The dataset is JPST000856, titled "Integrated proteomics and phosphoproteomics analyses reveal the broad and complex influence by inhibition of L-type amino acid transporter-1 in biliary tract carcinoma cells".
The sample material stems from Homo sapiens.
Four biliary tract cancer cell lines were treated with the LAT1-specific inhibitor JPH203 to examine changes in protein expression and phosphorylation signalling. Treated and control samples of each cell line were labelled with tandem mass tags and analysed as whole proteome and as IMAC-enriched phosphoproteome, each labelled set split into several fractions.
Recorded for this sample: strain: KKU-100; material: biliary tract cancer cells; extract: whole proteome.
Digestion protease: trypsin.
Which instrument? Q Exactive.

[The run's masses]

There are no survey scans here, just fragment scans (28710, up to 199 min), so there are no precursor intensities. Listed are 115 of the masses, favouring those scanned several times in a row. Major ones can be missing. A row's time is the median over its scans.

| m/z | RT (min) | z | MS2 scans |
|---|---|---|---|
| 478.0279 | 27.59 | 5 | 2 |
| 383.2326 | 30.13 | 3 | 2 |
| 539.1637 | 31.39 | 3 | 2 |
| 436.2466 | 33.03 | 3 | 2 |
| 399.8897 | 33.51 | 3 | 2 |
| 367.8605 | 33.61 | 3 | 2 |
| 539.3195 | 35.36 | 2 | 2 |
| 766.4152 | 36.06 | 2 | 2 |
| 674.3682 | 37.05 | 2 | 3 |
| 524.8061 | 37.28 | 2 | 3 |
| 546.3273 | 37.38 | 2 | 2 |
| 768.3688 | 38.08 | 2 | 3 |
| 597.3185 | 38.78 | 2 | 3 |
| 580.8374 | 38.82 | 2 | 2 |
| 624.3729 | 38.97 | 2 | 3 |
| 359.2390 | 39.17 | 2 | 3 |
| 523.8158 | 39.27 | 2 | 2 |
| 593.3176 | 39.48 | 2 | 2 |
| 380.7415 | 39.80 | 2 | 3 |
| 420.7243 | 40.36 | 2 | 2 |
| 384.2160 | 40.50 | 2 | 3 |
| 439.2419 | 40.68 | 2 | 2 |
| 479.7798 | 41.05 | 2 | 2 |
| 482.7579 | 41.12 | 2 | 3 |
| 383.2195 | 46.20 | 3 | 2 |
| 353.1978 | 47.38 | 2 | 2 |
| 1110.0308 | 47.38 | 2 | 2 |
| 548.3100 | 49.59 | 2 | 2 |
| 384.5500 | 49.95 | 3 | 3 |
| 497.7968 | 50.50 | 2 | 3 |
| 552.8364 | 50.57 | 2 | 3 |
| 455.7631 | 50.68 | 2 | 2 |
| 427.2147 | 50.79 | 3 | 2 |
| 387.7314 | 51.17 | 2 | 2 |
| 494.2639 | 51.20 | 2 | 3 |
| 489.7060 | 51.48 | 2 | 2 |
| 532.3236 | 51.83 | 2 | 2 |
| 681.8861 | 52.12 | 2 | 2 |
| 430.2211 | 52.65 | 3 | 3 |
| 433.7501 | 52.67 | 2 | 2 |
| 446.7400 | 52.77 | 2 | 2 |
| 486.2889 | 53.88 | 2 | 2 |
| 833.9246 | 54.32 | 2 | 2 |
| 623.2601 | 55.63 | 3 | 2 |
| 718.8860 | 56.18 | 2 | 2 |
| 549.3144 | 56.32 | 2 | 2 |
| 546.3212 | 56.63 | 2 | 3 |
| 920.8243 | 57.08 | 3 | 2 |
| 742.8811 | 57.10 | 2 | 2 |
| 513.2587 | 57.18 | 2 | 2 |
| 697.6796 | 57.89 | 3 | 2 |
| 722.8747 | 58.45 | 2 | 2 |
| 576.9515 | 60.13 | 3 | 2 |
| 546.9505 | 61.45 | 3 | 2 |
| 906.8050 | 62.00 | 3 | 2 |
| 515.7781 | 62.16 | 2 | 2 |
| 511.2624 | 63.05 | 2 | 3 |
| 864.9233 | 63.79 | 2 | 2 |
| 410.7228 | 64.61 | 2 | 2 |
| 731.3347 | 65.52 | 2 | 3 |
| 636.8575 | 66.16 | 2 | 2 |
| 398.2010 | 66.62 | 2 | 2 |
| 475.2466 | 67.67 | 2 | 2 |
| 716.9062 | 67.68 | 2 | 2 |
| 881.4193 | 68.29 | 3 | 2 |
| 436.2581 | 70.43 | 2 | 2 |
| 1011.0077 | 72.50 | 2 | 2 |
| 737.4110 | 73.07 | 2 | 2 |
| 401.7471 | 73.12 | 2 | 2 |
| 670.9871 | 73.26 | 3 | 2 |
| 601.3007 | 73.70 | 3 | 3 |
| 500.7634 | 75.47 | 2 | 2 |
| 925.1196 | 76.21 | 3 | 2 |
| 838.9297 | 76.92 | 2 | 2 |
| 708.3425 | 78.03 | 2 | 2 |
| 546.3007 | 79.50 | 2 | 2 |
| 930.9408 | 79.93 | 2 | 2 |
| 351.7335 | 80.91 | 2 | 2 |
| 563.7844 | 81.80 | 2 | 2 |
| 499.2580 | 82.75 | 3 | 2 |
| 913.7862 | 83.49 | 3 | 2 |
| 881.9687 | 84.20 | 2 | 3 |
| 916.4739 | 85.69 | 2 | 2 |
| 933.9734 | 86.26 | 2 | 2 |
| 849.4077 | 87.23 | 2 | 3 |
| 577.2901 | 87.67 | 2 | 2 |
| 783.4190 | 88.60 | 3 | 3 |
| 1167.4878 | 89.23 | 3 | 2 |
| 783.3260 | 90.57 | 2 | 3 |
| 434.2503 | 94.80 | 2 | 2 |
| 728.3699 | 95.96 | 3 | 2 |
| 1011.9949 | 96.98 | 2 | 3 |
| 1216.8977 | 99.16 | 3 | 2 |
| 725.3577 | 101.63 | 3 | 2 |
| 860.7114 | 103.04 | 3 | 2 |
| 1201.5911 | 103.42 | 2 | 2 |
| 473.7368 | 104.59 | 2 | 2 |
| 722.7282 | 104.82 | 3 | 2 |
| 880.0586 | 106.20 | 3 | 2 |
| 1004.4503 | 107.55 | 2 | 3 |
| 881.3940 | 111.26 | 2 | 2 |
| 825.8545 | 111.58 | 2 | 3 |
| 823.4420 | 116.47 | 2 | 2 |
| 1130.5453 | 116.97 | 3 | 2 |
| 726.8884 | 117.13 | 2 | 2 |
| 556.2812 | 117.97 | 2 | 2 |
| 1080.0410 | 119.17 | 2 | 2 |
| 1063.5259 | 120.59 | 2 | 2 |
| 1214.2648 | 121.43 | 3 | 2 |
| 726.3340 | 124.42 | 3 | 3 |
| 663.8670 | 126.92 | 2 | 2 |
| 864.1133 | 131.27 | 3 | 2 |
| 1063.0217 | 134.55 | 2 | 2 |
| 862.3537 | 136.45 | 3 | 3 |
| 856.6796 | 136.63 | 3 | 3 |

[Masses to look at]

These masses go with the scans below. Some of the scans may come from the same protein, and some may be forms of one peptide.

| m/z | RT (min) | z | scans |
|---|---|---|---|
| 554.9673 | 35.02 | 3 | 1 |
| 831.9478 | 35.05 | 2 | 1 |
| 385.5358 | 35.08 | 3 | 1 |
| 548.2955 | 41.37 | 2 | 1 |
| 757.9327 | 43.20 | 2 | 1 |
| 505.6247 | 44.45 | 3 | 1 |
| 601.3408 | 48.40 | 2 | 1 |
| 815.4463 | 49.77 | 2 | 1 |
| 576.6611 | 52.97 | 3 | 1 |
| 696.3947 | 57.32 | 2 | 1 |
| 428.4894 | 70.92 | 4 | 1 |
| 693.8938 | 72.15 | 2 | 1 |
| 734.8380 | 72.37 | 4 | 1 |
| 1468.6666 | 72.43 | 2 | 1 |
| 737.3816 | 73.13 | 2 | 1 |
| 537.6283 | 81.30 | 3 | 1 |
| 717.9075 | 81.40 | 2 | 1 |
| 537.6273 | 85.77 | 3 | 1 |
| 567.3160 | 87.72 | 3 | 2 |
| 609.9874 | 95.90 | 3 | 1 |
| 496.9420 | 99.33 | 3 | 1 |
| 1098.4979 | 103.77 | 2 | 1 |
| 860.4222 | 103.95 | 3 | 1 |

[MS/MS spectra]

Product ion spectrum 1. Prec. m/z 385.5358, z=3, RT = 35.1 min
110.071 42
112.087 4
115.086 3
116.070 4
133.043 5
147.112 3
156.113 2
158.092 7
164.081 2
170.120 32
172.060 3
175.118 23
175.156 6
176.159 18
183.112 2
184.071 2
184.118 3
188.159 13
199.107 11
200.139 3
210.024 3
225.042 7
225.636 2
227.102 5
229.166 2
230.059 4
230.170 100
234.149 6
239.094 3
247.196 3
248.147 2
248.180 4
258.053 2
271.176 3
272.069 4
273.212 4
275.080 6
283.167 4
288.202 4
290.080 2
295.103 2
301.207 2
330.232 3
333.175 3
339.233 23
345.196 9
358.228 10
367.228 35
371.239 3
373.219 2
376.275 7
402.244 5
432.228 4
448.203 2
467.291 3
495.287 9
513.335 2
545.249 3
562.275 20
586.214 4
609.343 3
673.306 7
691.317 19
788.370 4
Best match: (+229.16)-HPEC(+57.02)NLR (99%)
Source protein: NACHT, LRR and PYD domains-containing protein 2 (NLRP2, Q9NX02)
Annotation: cleaved tag 230.170 | imm(H) 110.071 | b1 367.228 | y1 175.118 | a1 339.233 | y4 562.275 | y5 691.317 | y5-H2O 673.306 | y1-NH3 158.092 | imm(C(cam)) 133.043 | y3 402.244 | y2 288.202 | imm(R-NH3) 112.087 | y6 788.370 | b1^2 184.118 | y4-NH3 545.249 | y2-NH3 271.176

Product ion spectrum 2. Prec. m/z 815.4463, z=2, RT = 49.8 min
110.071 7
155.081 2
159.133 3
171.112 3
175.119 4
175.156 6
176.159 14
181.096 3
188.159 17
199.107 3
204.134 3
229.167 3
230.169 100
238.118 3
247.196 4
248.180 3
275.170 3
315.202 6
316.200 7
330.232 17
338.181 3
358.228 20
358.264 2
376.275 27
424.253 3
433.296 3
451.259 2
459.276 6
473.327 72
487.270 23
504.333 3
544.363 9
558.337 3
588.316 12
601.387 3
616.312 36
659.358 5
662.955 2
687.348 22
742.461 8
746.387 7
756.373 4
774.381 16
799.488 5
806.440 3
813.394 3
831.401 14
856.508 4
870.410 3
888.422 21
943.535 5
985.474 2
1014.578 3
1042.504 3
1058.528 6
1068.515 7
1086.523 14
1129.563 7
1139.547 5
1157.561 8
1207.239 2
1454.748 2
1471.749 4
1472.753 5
Best match: (+229.16)-QEEASGGPTAPK(+229.16) (99%)
Source protein: Vasodilator-stimulated phosphoprotein (VASP, P50552)
Annotation: cleaved tag 230.169 | y2 473.327 | b3 616.312 | y1 376.275 | b2 487.270 | b4 687.348 | b7 888.422 | b1 358.228 | a1 330.232 | b5 774.381 | b9 1086.523 | b6 831.401 | a3 588.316 | y3 544.363 | b10 1157.561 | y5 742.461 | b9-H2O 1068.515 | a10 1129.563 | a5 746.387 | a2 459.276 | a9 1058.528 | y8 943.535 | y6 799.488 | b10-H2O 1139.547 | a4 659.358 | y7 856.508 | b5-H2O 756.373 | int PT-CO 171.112 | y9 1014.578 | b6-H2O 813.394 | int PT-H2O 181.096 | int PT 199.107 | b7-H2O 870.410 | prec-H2O^2 806.440 | int GP 155.081 | y1-H2O 358.264 | b8 985.474

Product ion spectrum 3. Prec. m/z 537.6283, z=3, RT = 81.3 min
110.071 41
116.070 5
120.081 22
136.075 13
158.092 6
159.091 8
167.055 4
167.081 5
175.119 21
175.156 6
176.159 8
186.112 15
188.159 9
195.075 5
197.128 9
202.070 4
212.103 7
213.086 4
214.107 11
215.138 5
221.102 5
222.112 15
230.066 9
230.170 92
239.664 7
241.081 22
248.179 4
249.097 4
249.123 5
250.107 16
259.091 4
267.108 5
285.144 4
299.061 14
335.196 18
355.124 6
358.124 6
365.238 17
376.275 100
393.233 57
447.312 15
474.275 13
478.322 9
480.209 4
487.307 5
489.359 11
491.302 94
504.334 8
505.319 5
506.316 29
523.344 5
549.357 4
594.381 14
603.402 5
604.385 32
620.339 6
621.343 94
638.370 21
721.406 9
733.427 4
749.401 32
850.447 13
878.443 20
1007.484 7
Best match: (+229.16)-YIDQEELN(+0.98)K(+229.16) (99%)
Source protein: Heat shock protein HSP 90-alpha (HSP90AA1, P07900) (or a close relative)
Annotation: y1 376.275 | b3 621.343 | y2 491.302 | cleaved tag 230.170 | b1 393.233 | y3 604.385 | b4 749.401 | b2 506.316 | int EE-H2O 241.081 | b5 878.443 | a1 365.238 | a5 850.447 | y2-NH3 474.275 | imm(Y) 136.075 | a2 478.322 | a4 721.406 | b6 1007.484 | int EE 259.091 | y4 733.427

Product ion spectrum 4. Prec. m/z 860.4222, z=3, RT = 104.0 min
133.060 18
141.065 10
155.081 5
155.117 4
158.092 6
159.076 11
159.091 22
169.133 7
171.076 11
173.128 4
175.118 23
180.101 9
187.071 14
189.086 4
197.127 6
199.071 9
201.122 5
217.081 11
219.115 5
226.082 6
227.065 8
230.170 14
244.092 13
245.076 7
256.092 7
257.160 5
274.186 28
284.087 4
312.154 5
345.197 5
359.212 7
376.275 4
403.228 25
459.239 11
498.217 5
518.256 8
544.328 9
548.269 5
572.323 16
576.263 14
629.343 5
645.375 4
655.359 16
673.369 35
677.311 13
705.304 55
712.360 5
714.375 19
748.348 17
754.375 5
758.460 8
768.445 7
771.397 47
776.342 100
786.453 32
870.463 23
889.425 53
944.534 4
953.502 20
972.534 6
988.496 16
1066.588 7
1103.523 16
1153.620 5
Best match: (+229.16)-EGC(+57.02)EAIVDTGTSLM(+15.99)VGPVDEVR (99%)
Source protein: Cathepsin D (CTSD, P07339)
Annotation: b5 776.342 | b4 705.304 | b6 889.425 | y7 771.397 | y2 274.186 | y3 403.228 | y1 175.118 | y8 870.463 | y9-CH4SO 953.502 | y6 714.375 | a5 748.348 | b8 1103.523 | b7 988.496 | cleaved tag 230.170 | b3 576.263 | a4 677.311 | int TS-H2O 171.076 | int TG 159.076 | int DT 217.081 | int TG-H2O 141.065 | int DT-H2O 199.071 | int DE-H2O 227.065 | y4 518.256 | int DE 245.076 | b1 359.212 | y10-CH4SO 1066.588 | int PV-CO 169.133 | y1-NH3 158.092 | int PV 197.127 | a3 548.269 | int SL 201.122 | y11-CH4SO 1153.620 | y7-NH3 754.375 | int PVD 312.154 | y2-NH3 257.160 | int GP 155.081 | int TS 189.086 | int SL-CO 173.128

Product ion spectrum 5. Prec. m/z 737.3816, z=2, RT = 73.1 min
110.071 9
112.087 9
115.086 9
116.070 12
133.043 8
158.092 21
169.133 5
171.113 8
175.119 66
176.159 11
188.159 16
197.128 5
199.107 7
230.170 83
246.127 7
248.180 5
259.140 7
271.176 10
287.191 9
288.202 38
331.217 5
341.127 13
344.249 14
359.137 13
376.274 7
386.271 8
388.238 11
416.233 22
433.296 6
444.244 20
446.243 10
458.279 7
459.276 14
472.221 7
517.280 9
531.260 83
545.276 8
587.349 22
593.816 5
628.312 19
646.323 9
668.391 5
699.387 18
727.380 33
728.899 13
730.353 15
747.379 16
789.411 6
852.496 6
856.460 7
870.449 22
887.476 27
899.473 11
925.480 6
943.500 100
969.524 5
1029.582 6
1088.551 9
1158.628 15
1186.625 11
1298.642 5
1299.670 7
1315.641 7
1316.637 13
Best match: (+229.16)-GEDPVPTC(+57.02)LTR (99%)
Source protein: NACHT, LRR and PYD domains-containing protein 2 (NLRP2, Q9NX02) (or a close relative)
Annotation: y8 943.500 | cleaved tag 230.170 | b3 531.260 | y1 175.119 | b5 727.380 | b2 416.233 | y1-NH3 158.092 | b4 628.312 | a5 699.387 | y6 747.379 | y6-NH3 730.353 | int PTC(+57.02)-H2O 341.127 | int PTC(+57.02) 359.137 | a2 388.238 | imm(R-NH3) 112.087 | b1 287.191 | imm(C(cam)) 133.043 | int PT-CO 171.113 | y2-NH3 259.140 | int PTC(+57.02)L 472.221 | int PT 199.107 | b7 925.480 | int PV 197.128 | int PV-CO 169.133

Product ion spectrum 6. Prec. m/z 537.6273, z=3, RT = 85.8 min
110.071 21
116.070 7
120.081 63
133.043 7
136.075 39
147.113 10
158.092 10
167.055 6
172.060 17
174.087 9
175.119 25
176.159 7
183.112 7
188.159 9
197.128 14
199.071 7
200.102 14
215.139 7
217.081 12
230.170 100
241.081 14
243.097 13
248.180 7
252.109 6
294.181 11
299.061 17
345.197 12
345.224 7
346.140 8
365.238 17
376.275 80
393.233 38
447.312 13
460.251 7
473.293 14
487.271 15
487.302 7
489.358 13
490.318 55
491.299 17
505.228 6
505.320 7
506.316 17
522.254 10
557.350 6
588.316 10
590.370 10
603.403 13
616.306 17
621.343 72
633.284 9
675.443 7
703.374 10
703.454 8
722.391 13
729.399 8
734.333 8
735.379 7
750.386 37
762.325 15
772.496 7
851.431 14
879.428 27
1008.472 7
The same precursor as scan 3, but 4 min later. A modification may sit on another residue here, which would move the fragments between the two sites. The peaks in common include scan 3's b1, b2, b3 and y1.
Best match: (+229.16)-YIDQ(+0.98)EELNK(+229.16) (99%)
Source protein: Heat shock protein HSP 90-alpha (HSP90AA1, P07900) (or a close relative)
Annotation: cleaved tag 230.170 | y1 376.275 | b3 621.343 | y2 490.318 | imm(Y) 136.075 | b1 393.233 | b4 750.386 | b5 879.428 | b2 506.316 | a1 365.238 | a5 851.431 | y2-NH3 473.293 | y3 603.403 | a4 722.391 | b6 1008.472

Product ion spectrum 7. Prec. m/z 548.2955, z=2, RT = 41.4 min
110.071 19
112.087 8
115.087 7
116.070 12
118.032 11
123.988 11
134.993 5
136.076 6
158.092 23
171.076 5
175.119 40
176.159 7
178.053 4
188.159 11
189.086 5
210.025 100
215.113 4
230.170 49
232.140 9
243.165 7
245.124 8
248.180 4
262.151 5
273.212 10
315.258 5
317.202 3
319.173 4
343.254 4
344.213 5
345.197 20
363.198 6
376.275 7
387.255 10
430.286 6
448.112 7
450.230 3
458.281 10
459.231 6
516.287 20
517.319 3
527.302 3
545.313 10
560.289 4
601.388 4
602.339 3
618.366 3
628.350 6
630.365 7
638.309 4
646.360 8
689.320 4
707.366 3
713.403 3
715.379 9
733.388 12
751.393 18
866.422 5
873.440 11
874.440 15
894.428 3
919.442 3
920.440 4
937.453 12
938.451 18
Best match: (+229.16)-DLSTSTSR (99%)
Source protein: Zinc finger CCCH domain-containing protein 7A (ZC3H7A, Q8IWR0)
Annotation: cleaved tag 230.170 | y1 175.119 | y1-NH3 158.092 | b1 345.197 | y7 751.393 | b5 733.388 | b3 545.313 | b2 458.281 | b5-H2O 715.379 | imm(R-NH3) 112.087 | y2-NH3 245.124 | b4 646.360 | y3 363.198 | b4-H2O 628.350 | a2 430.286 | y2 262.151 | y6 638.309 | a1 317.202 | a4 618.366 | b3-H2O 527.302 | y4 450.230 | a3 517.319

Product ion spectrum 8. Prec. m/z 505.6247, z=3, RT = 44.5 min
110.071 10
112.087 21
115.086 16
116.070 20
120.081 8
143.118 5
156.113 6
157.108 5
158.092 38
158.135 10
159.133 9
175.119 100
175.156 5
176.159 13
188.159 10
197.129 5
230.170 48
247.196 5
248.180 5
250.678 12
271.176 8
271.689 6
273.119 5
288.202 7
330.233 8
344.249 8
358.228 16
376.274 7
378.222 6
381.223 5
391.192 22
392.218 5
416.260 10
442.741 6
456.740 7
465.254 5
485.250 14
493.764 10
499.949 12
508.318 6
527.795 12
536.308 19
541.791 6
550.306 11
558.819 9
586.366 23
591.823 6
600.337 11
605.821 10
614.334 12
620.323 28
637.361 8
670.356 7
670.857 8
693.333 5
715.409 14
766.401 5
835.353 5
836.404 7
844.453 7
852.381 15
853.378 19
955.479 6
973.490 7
Best match: (+229.16)-RREEEGIQLR (85%) / (+229.16)-RREEEGLQLR (10%)
Leucine and isoleucine cannot be told apart here.
Source protein: Importin subunit alpha-7 (KPNA6, O60684) (or a close relative)
Annotation (top candidate): y1 175.119 | cleaved tag 230.170 | y1-NH3 158.092 | y5 586.366 | imm(R-NH3) 112.087 | b6-NH3^2 485.250 | y6 715.409 | b8^2 614.334 | prec-NH3^3 499.949 | b7^2 550.306 | y3 416.260 | b6^2 493.764 | b8-NH3^2 605.821 | y2-NH3 271.176 | y7 844.453 | y8 973.490 | y2 288.202 | b5-NH3^2 456.740 | b2^2 271.689 | b7-NH3^2 541.791 | y8-H2O 955.479 | b4-NH3^2 392.218 | b5^2 465.254 | y1-H2O 157.108

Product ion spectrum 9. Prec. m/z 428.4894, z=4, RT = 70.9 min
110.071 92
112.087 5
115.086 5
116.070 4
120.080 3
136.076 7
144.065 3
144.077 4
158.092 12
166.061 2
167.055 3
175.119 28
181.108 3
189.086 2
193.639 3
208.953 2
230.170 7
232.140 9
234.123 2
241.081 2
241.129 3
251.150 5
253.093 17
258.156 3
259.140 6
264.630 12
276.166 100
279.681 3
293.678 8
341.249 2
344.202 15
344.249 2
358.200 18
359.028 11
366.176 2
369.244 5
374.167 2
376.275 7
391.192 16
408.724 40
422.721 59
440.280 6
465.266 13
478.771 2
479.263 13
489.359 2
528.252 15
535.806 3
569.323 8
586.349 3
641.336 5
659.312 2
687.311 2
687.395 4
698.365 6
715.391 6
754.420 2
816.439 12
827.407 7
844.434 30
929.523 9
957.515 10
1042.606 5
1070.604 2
Best match: (+229.16)-RAEEELLLHDTR (99%)
Source protein: Protein phosphatase 1 regulatory subunit 12C (PPP1R12C, Q9BZL4)
Annotation: y2 276.166 | imm(H) 110.071 | b5^2 422.721 | b5 844.434 | y1 175.119 | b4^2 358.200 | int HD 253.093 | y3 391.192 | y4 528.252 | b6^2 479.263 | y1-NH3 158.092 | a5 816.439 | y4^2 264.630 | b6 957.515 | a6 929.523 | b3-NH3 569.323 | b3^2 293.678 | cleaved tag 230.170 | b5-NH3 827.407 | y2-NH3 259.140 | b4 715.391 | b4-NH3 698.365 | b2-NH3 440.280 | y5 641.336 | imm(R-NH3) 112.087 | a7 1042.606 | int LH 251.150 | a4 687.395 | y2-H2O 258.156 | b7^2 535.806 | b3 586.349 | b1^2 193.639 | y3-NH3 374.167 | b7 1070.604 | int LHD 366.176 | y6 754.420

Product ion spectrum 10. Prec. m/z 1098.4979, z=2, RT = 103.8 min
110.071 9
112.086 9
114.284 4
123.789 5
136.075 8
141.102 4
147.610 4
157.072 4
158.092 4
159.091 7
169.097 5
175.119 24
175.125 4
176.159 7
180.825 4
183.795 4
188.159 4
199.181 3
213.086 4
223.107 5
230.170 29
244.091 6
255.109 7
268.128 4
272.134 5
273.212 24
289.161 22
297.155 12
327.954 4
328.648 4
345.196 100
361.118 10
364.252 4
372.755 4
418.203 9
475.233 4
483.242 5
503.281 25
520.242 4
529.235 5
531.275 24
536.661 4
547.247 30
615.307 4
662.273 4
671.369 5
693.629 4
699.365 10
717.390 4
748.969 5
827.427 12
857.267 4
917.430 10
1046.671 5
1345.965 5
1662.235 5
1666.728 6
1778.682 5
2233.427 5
Best match: (+229.16)-DWPAQYC(+57.02)EALADEENR (99%)
Source protein: Non-structural maintenance of chromosomes element 3 homolog (NSMCE3, Q96MG7)
Annotation: b1 345.196 | y4 547.247 | cleaved tag 230.170 | a2 503.281 | y1 175.119 | b2 531.275 | y2 289.161 | b5 827.427 | int PAQ 297.155 | y8 917.430 | b4 699.365 | int C(+57.02)EA 361.118 | y3 418.203 | imm(R-NH3) 112.086 | imm(Y) 136.075 | imm(W) 159.091 | int EN 244.091 | a4 671.369 | int PA 169.097 | y2-NH3 272.134 | y4-H2O 529.235 | int PA-CO 141.102 | y5 662.273 | y1-NH3 158.092

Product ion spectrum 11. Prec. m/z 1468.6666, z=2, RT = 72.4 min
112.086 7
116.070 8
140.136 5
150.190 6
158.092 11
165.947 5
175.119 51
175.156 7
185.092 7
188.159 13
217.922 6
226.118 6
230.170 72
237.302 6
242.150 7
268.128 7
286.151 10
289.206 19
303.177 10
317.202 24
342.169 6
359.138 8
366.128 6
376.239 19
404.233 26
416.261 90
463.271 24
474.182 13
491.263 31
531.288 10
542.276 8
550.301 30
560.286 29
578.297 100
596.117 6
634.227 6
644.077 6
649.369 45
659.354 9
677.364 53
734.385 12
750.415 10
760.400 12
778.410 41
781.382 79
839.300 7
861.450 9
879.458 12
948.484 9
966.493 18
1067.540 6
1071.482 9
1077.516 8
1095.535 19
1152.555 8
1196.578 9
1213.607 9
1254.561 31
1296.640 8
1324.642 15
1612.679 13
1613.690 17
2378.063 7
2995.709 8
Best match: (+229.16)-SSSSVTTSETQPC(+57.02)TPSSSDYSDLQR (99%)
Source protein: Vasodilator-stimulated phosphoprotein (VASP, P50552)
Annotation: b4 578.297 | y3 416.261 | y6 781.382 | cleaved tag 230.170 | b5 677.364 | y1 175.119 | a5 649.369 | b6 778.410 | y11 1254.561 | b3 491.263 | a4 550.301 | b4-H2O 560.286 | b2 404.233 | b1 317.202 | a3 463.271 | a1 289.206 | b9 1095.535 | a2 376.239 | b8 966.493 | y14 iso1 1613.690 | b11 1324.642 | int PSSSD 474.182 | y14 1612.679 | b7 879.458 | b6-H2O 760.400 | y1-NH3 158.092 | y4 531.288 | y2-NH3 286.151 | a6 750.415 | y2 303.177 | b5-H2O 659.354 | b8-H2O 948.484 | b7-H2O 861.450 | b10 1196.578 | a11 1296.640 | b9-H2O 1077.516 | int PC(+57.02)T 359.138 | imm(R-NH3) 112.086 | int PS 185.092 | int LQ 242.150 | int SDY 366.128 | int QP 226.118 | a9 1067.540

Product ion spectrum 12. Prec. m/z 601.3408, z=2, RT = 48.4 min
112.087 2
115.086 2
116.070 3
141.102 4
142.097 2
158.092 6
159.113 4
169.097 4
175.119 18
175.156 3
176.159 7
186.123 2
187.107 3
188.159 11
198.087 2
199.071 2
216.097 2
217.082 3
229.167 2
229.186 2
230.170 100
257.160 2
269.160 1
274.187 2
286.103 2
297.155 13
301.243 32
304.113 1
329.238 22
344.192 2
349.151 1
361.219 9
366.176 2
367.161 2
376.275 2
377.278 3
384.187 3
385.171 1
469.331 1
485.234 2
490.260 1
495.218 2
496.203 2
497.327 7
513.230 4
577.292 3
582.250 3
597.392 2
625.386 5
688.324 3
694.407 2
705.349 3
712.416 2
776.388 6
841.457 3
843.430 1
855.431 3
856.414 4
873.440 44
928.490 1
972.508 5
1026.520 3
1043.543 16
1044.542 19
Best match: (+229.16)-VPAQSESVR (99%)
Source protein: Vasodilator-stimulated phosphoprotein (VASP, P50552)
Annotation: cleaved tag 230.170 | y8 873.440 | a1 301.243 | b1 329.238 | y1 175.119 | int PAQ 297.155 | y3 361.219 | b3 497.327 | y7 776.388 | y1-NH3 158.092 | b4 625.386 | int PA 169.097 | int PAQSE 513.230 | int SV-CO 159.113 | int PA-CO 141.102 | y8-NH3 856.414 | y8-H2O 855.431 | y5 577.292 | int SE 217.082 | int PAQS 384.187 | y6 705.349 | b6 841.457 | int SV 187.107 | y6-NH3 688.324 | int QS 216.097 | y2 274.187 | b5-H2O 694.407 | b5 712.416 | imm(R-NH3) 112.087 | int SES-H2O 286.103 | y2-NH3 257.160 | y3-NH3 344.192 | int SE-H2O 199.071 | int QS-H2O 198.087 | a4 597.392 | int SES 304.113 | a3 469.331 | y4 490.260 | b7 928.490

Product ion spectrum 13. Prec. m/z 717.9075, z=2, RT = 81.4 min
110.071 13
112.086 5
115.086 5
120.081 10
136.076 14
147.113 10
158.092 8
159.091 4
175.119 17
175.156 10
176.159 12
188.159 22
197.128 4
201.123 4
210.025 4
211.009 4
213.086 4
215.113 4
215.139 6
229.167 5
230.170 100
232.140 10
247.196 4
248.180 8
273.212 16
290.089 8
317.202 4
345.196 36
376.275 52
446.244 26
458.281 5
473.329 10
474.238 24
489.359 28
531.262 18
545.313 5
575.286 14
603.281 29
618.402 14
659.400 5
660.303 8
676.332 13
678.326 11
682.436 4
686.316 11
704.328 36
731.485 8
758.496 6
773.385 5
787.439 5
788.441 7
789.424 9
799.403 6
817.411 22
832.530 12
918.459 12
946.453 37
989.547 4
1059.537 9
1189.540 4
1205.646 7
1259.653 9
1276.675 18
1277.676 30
Best match: (+229.16)-DEETLELK(+229.16) (99%)
Source protein: Kinesin-like protein KIF3B (KIF3B, O15066)
Annotation: cleaved tag 230.170 | y1 376.275 | b6 946.453 | b4 704.328 | b1 345.196 | b3 603.281 | y2 489.359 | a2 446.244 | b2 474.238 | b5 817.411 | y3 618.402 | a3 575.286 | a4 676.332 | y5 832.530 | a6 918.459 | b4-H2O 686.316 | b7 1059.537 | y4 731.485 | b5-H2O 799.403 | int TL 215.139 | a1 317.202 | int TL-H2O 197.128

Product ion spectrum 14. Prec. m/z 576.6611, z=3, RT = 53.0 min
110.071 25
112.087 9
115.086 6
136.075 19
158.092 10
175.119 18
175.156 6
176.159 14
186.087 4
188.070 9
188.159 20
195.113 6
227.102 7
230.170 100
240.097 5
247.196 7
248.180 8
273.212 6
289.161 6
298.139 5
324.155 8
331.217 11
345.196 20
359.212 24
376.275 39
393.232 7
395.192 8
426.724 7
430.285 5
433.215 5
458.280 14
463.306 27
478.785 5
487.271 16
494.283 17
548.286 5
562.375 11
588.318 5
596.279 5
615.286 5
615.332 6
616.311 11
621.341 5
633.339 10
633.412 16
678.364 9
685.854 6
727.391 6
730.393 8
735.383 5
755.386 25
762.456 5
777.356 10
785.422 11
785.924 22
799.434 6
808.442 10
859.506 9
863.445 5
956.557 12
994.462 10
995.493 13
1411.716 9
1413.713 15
Best match: (+229.16)-EQERPPEAVSK(+229.16) (99%)
Source protein: Nuclear speckle splicing regulatory protein 1 (NSRP1, Q9H0G5)
Annotation: cleaved tag 230.170 | y1 376.275 | y2 463.306 | b4-NH3 755.386 | b1 359.212 | y4 633.412 | b2 487.271 | y7 956.557 | y3 562.375 | a1 331.217 | b3 616.311 | b9^2 633.339 | imm(R-NH3) 112.087 | y6 859.506 | int PPEA 395.192 | int PPE 324.155 | b5-NH3^2 426.724 | b7^2 548.286 | a3 588.318 | y5 762.456 | y7^2 478.785 | int PEA 298.139

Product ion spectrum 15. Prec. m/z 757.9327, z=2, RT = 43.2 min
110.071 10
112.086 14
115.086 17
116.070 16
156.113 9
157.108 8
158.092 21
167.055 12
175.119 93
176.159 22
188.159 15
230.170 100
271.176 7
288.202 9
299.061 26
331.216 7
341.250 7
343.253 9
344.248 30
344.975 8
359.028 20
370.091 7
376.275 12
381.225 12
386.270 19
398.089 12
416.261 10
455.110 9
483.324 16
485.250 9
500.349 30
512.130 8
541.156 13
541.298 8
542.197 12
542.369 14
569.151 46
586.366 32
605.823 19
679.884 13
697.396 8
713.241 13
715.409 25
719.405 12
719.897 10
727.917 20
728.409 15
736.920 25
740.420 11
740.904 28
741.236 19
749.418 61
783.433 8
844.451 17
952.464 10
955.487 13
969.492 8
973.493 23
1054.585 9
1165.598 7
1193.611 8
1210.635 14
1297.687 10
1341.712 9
The same neutral mass as scan 8, at another charge. Shared peaks include that scan's y1, y2, y3, y5, y6, y7 and y8.
Best match: (+229.16)-RREEEGIQLR (85%) / (+229.16)-RREEEGLQLR (10%)
Leucine and isoleucine cannot be told apart here.
Source protein: Importin subunit alpha-7 (KPNA6, O60684) (or a close relative)
Annotation (top candidate): cleaved tag 230.170 | y1 175.119 | prec-NH3^2 749.418 | y5 586.366 | y6 715.409 | y8 973.493 | y1-NH3 158.092 | b8-NH3^2 605.823 | b1 386.270 | y7 844.451 | b8-NH3 1210.635 | b2 542.369 | imm(R-NH3) 112.086 | y8-H2O 955.487 | y3 416.261 | b6-NH3^2 485.250 | y2 288.202 | y1-H2O 157.108 | b6-NH3 969.492 | y6-H2O 697.396 | b7-H2O^2 541.298 | b4-NH3 783.433 | y2-NH3 271.176

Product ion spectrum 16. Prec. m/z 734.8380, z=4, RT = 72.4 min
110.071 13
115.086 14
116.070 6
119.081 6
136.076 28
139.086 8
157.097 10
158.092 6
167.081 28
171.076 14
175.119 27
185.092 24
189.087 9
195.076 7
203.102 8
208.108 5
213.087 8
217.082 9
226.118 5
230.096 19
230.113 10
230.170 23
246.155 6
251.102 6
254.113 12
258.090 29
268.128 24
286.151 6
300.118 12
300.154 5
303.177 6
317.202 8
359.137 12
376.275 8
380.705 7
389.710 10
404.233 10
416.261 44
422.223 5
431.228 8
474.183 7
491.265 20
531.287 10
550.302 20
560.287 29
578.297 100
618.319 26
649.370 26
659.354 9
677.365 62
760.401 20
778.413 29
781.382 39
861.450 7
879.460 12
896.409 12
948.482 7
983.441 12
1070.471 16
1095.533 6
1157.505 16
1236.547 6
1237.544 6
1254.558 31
The same neutral mass as scan 11, in a different charge state and at about the same time. Recurring here: scan 11's b7, b9, y1, y2, y3, y4, y6 and y11.
Best match: (+229.16)-SSSSVTTSETQPC(+57.02)TPSSSDYSDLQR (99%)
Source protein: Vasodilator-stimulated phosphoprotein (VASP, P50552)
Annotation: b4 578.297 | b5 677.365 | y3 416.261 | y6 781.382 | y11 1254.558 | int PC(+57.02) 258.090 | b6 778.413 | b4-H2O 560.287 | imm(Y) 136.076 | int PS-H2O 167.081 | y1 175.119 | y5 618.319 | a5 649.370 | int PS 185.092 | cleaved tag 230.170 | a4 550.302 | b6-H2O 760.401 | b3 491.265 | int PC(+57.02)-CO 230.096 | y10 1157.505 | y9 1070.471 | int TS-H2O 171.076 | y8 983.441 | y7 896.409 | int PC(+57.02)T 359.137 | b7 879.460 | b2 404.233 | int TQ 230.113 | int PS-CO 157.097 | y4 531.287 | int SE 217.082 | int TS 189.087 | b5-H2O 659.354 | int TT 203.102 | b1 317.202 | b8-H2O 948.482 | b7-H2O 861.450 | int PSSSD 474.183 | y2-NH3 286.151 | b9 1095.533 | y2 303.177 | int YS 251.102 | y1-NH3 158.092 | y11-H2O iso1 1237.544 | y11-H2O 1236.547 | int QP 226.118

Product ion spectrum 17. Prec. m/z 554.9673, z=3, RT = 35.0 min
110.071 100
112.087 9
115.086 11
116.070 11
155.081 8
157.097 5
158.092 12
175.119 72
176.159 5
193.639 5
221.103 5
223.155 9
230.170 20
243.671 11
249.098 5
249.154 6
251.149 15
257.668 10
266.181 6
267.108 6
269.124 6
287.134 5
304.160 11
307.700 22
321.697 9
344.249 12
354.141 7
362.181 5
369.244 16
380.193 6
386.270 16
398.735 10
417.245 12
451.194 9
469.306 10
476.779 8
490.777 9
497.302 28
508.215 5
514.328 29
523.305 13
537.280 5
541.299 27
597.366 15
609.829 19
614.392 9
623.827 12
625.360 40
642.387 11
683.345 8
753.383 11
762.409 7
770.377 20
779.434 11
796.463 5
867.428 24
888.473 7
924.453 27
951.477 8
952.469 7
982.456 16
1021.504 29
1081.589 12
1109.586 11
Best match: (+229.16)-RQQPGPSEHIER (99%)
Source protein: Vasodilator-stimulated phosphoprotein (VASP, P50552)
Annotation: imm(H) 110.071 | y1 175.119 | b3-NH3 625.360 | b2 514.328 | y9 1021.504 | b2-NH3 497.302 | y8 924.453 | y7 867.428 | cleaved tag 230.170 | y6 770.377 | b1 386.270 | int HI 251.149 | y3 417.245 | y1-NH3 158.092 | a8 1081.589 | b9^2 623.827 | b5-NH3 779.434 | b8 1109.586 | b3 642.387 | y2 304.160 | b5^2 398.735 | b2^2 257.668 | imm(R-NH3) 112.087 | b7^2 490.777 | int HI-CO 223.155 | b3^2 321.697 | a3 614.392 | int PSEH 451.194 | y5 683.345 | int PG 155.081 | int SEH 354.141 | int EHI 380.193 | int EH 267.108 | b2-NH3^2 249.154 | int EHI-H2O 362.181 | y2-NH3 287.134 | b5 796.463 | b1^2 193.639 | y4-NH3 537.280 | int EH-H2O 249.098

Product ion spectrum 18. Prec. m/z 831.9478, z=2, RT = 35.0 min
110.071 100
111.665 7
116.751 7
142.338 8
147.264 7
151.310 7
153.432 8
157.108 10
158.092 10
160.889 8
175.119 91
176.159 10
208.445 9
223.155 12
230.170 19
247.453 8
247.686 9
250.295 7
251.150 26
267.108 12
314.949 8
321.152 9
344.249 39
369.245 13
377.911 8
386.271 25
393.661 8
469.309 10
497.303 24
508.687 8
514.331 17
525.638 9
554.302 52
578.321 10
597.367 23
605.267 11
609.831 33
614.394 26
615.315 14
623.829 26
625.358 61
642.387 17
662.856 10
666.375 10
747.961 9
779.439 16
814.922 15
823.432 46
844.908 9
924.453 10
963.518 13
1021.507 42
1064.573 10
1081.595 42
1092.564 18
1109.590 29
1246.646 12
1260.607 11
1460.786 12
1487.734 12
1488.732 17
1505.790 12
Same neutral mass as scan 17, at another charge and at about the same time. Shared peaks include scan 17's b1, b2, b3, b8, b9^2, y1, y8 and y9.
Best match: (+229.16)-RQQPGPSEHIER (99%)
Source protein: Vasodilator-stimulated phosphoprotein (VASP, P50552)
Annotation: imm(H) 110.071 | y1 175.119 | b3-NH3 625.358 | y4 554.302 | prec-NH3^2 823.432 | a8 1081.595 | y9 1021.507 | b8 1109.590 | int HI 251.150 | b9^2 623.829 | a3 614.394 | b1 386.271 | b2-NH3 497.303 | cleaved tag 230.170 | b8-NH3 1092.564 | b3 642.387 | b2 514.331 | b5-NH3 779.439 | b9-NH3^2 615.315 | b7-NH3 963.518 | b9 1246.646 | int EH 267.108 | int HI-CO 223.155 | y11-NH3 1260.607 | int PGPSEH 605.267 | y1-NH3 158.092 | y8 924.453 | y1-H2O 157.108

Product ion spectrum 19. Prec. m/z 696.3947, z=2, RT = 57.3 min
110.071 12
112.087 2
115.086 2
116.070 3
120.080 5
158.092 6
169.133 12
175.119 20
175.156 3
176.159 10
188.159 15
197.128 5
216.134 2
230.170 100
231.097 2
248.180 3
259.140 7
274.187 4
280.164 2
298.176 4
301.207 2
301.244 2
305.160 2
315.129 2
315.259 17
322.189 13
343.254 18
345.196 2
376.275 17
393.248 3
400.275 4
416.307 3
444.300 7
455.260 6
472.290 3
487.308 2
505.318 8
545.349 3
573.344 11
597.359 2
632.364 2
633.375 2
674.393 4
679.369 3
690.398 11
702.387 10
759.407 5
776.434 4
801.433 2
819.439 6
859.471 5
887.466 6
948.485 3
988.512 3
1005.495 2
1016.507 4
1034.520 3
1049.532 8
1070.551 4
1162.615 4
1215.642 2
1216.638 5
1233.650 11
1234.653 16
Best match: (+229.16)-LTEEGQEK(+229.16) (99%)
Source protein: Nuclear speckle splicing regulatory protein 1 (NSRP1, Q9H0G5)
Annotation: cleaved tag 230.170 | b1 343.254 | a1 315.259 | y1 376.275 | b3 573.344 | y4 690.398 | b4 702.387 | y7 1049.532 | y2 505.318 | b2 444.300 | b6 887.466 | y5 819.439 | b5 759.407 | a6 859.471 | b7 1016.507 | a4 674.393 | y6 948.485 | a7 988.512 | a3 545.349 | a2 416.307 | y3 633.375 | y5-H2O 801.433 | int EGQ 315.129 | y2-H2O 487.308

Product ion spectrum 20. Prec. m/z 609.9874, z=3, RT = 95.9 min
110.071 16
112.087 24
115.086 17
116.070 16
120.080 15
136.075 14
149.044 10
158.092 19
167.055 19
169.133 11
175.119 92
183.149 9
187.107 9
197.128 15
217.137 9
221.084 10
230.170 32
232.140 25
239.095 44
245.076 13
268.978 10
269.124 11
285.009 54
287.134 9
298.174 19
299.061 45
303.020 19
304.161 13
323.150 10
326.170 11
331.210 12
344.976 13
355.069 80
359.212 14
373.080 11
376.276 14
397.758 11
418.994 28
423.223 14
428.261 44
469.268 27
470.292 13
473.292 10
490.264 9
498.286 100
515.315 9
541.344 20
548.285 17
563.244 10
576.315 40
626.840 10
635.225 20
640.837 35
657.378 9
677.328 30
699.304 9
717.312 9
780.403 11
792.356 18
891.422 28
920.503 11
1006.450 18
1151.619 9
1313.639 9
Best match: (+229.16)-ERPPLDVDEMLER (99%)
Source protein: NACHT, LRR and PYD domains-containing protein 2 (NLRP2, Q9NX02)
Annotation: b2-NH3 498.286 | y1 175.119 | b8^2 576.315 | b9^2 640.837 | cleaved tag 230.170 | y5 677.328 | y7 891.422 | b6^2 469.268 | imm(R-NH3) 112.087 | b3-NH3^2 298.174 | y1-NH3 158.092 | y6 792.356 | y8 1006.450 | y4 548.285 | b1 359.212 | int PPLD 423.223 | y2 304.161 | int PLD 326.170 | b6-NH3 920.503 | b8 1151.619 | y2-NH3 287.134 | y11 1313.639 | b2 515.315

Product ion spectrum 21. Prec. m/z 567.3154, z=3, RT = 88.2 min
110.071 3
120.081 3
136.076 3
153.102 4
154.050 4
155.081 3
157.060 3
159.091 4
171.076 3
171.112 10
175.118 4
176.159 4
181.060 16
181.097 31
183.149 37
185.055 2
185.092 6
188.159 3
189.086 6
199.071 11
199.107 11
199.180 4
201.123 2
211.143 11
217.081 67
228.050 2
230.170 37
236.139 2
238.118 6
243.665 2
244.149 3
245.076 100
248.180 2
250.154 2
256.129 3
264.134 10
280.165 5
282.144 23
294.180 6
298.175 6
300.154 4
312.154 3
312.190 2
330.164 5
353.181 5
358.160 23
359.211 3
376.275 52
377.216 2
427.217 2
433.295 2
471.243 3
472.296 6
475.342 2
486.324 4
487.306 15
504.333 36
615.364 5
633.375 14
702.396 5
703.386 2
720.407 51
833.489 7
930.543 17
Best match: DEILPTTPISEQK(+229.16) (99%)
Source protein: Small ribosomal subunit protein uS3 (RPS3, P23396)
Annotation: b2 245.076 | a2 217.081 | y1 376.275 | y4 720.407 | cleaved tag 230.170 | int LP-CO 183.149 | y2 504.333 | int PT-H2O 181.097 | int PTT-H2O 282.144 | b3 358.160 | y6 930.543 | y2-NH3 487.306 | y3 633.375 | int LP 211.143 | int PT 199.107 | int PT-CO 171.112 | y5 833.489 | int PIS 298.175 | int LPT-H2O 294.180 | y3-H2O 615.364 | y4-H2O 702.396 | a3 330.164 | int PIS-H2O 280.165 | int PTT 300.154 | y2-H2O 486.324 | b4 471.243 | int LPT 312.190 | int PISE 427.217 | int IS 201.123 | y4-NH3 703.386

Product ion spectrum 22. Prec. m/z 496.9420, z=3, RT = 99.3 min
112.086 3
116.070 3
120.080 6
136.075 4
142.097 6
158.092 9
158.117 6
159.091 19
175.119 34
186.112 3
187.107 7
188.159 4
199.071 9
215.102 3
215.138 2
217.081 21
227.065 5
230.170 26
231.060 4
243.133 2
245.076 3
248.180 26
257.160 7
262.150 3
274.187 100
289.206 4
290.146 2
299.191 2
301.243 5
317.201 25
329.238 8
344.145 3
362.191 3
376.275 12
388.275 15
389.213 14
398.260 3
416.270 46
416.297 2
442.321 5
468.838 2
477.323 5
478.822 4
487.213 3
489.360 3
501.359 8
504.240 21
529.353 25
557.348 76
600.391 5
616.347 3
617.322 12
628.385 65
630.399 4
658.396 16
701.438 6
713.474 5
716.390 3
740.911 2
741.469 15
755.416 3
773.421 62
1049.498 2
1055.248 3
Best match: (+229.16)-SVIEDVIN(+0.98)DVR (99%)
Source protein: Transcription initiation factor IIA subunit 1 (GTF2A1, P52655)
Annotation: y2 274.187 | b5 773.421 | b2 416.270 | y1 175.119 | cleaved tag 230.170 | b1 317.201 | b3 529.353 | y4 504.240 | int ED-CO 217.081 | b4 658.396 | a2 388.275 | y3 389.213 | y5 617.322 | y1-NH3 158.092 | a3 501.359 | y2-NH3 257.160 | int DV-CO 187.107 | int ED-H2O 227.065 | int N(+0.98)D 231.060 | a1 289.206 | a4 630.399 | b5-H2O 755.416 | int ED 245.076 | imm(R-NH3) 112.086 | y4-NH3 487.213 | b2-H2O 398.260 | int EDV 344.145 | y6 716.390 | int DV 215.102 | int IE-CO 215.138 | int IE 243.133

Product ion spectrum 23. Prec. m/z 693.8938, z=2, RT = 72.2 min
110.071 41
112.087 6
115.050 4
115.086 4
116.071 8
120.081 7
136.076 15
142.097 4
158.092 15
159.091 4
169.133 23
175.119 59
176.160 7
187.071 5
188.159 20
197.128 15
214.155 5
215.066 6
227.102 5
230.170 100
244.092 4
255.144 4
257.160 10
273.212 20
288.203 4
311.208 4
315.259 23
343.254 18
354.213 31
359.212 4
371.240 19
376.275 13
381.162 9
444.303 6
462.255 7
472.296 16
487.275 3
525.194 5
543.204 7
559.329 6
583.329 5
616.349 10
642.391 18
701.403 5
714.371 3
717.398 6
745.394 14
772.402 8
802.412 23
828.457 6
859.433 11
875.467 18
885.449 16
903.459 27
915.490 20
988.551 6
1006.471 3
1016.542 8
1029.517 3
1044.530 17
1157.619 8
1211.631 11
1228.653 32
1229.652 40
Best match: (+229.16)-IESGEGTIPVR (99%)
Source protein: Double-stranded RNA-specific editase 1 (ADARB1, P78563)
Annotation: cleaved tag 230.170 | y1 175.119 | y3-NH3 354.213 | b7 903.459 | int PV-CO 169.133 | b6 802.412 | a1 315.259 | y9 915.490 | y3 371.240 | a7 875.467 | y6 642.391 | b1 343.254 | y10 1044.530 | b7-H2O 885.449 | b2 472.296 | y1-NH3 158.092 | int PV 197.128 | b5 745.394 | b4 616.349 | y2-NH3 257.160 | b8 1016.542 | b3 559.329 | a8 988.551 | a5 717.398 | y8 828.457 | a2 444.303 | imm(R-NH3) 112.087 | int GE 187.071 | int GEG 244.092

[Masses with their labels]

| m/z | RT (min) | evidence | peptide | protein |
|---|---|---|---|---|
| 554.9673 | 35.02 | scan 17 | (+229.16)-RQQPGPSEHIER | VASP |
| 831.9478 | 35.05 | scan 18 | (+229.16)-RQQPGPSEHIER | VASP |
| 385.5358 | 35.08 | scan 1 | (+229.16)-HPEC(+57.02)NLR | NLRP2 |
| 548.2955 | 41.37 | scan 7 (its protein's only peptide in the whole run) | (+229.16)-DLSTSTSR | ZC3H7A (rests on one peptide) |
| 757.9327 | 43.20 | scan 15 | (+229.16)-RREEEGIQLR | KPNA6 (or a close relative) |
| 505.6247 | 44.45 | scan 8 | (+229.16)-RREEEGIQLR | KPNA6 (or a close relative) |
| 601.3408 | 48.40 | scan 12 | (+229.16)-VPAQSESVR | VASP |
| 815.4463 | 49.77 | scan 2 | (+229.16)-QEEASGGPTAPK(+229.16) | VASP |
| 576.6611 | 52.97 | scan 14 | (+229.16)-EQERPPEAVSK(+229.16) | NSRP1 |
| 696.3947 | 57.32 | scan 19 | (+229.16)-LTEEGQEK(+229.16) | NSRP1 |
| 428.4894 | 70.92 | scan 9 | (+229.16)-RAEEELLLHDTR | PPP1R12C |
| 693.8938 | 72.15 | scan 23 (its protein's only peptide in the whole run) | (+229.16)-IESGEGTIPVR | ADARB1 (rests on one peptide) |
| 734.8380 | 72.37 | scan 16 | (+229.16)-SSSSVTTSETQPC(+57.02)TPSSSDYSDLQR | VASP |
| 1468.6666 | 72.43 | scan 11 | (+229.16)-SSSSVTTSETQPC(+57.02)TPSSSDYSDLQR | VASP |
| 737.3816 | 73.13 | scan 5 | (+229.16)-GEDPVPTC(+57.02)LTR | NLRP2 (or a close relative) |
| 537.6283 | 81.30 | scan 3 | (+229.16)-YIDQEELN(+0.98)K(+229.16) | HSP90AA1 (or a close relative) |
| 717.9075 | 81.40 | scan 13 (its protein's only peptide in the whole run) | (+229.16)-DEETLELK(+229.16) | KIF3B (rests on one peptide) |
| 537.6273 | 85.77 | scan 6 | (+229.16)-YIDQ(+0.98)EELNK(+229.16) | HSP90AA1 (or a close relative) |
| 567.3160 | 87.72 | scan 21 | DEILPTTPISEQK(+229.16) | RPS3 |
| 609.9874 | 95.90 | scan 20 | (+229.16)-ERPPLDVDEMLER | NLRP2 |
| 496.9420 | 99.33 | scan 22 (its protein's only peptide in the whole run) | (+229.16)-SVIEDVIN(+0.98)DVR | GTF2A1 (rests on one peptide) |
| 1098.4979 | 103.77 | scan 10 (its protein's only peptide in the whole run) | (+229.16)-DWPAQYC(+57.02)EALADEENR | NSMCE3 (rests on one peptide) |
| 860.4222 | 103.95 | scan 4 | (+229.16)-EGC(+57.02)EAIVDTGTSLM(+15.99)VGPVDEVR | CTSD |

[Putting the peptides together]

- Scans 1, 5 and 20: 3 peptides of NACHT, LRR and PYD domains-containing protein 2 (NLRP2, Q9NX02). These scans cover residues 114-126, 415-425 and 780-786 of its 1062 residues. 1 of the peptides could also come from a close relative.
- Scans 2, 11, 12, 16, 17 and 18: 4 peptides of Vasodilator-stimulated phosphoprotein (VASP, P50552). These scans cover residues 143-154, 241-252, 299-307 and 322-346 of its 380 residues.
- Scans 14 and 19: 2 peptides of Nuclear speckle splicing regulatory protein 1 (NSRP1, Q9H0G5). These scans cover residues 502-509 and 512-522 of its 558 residues.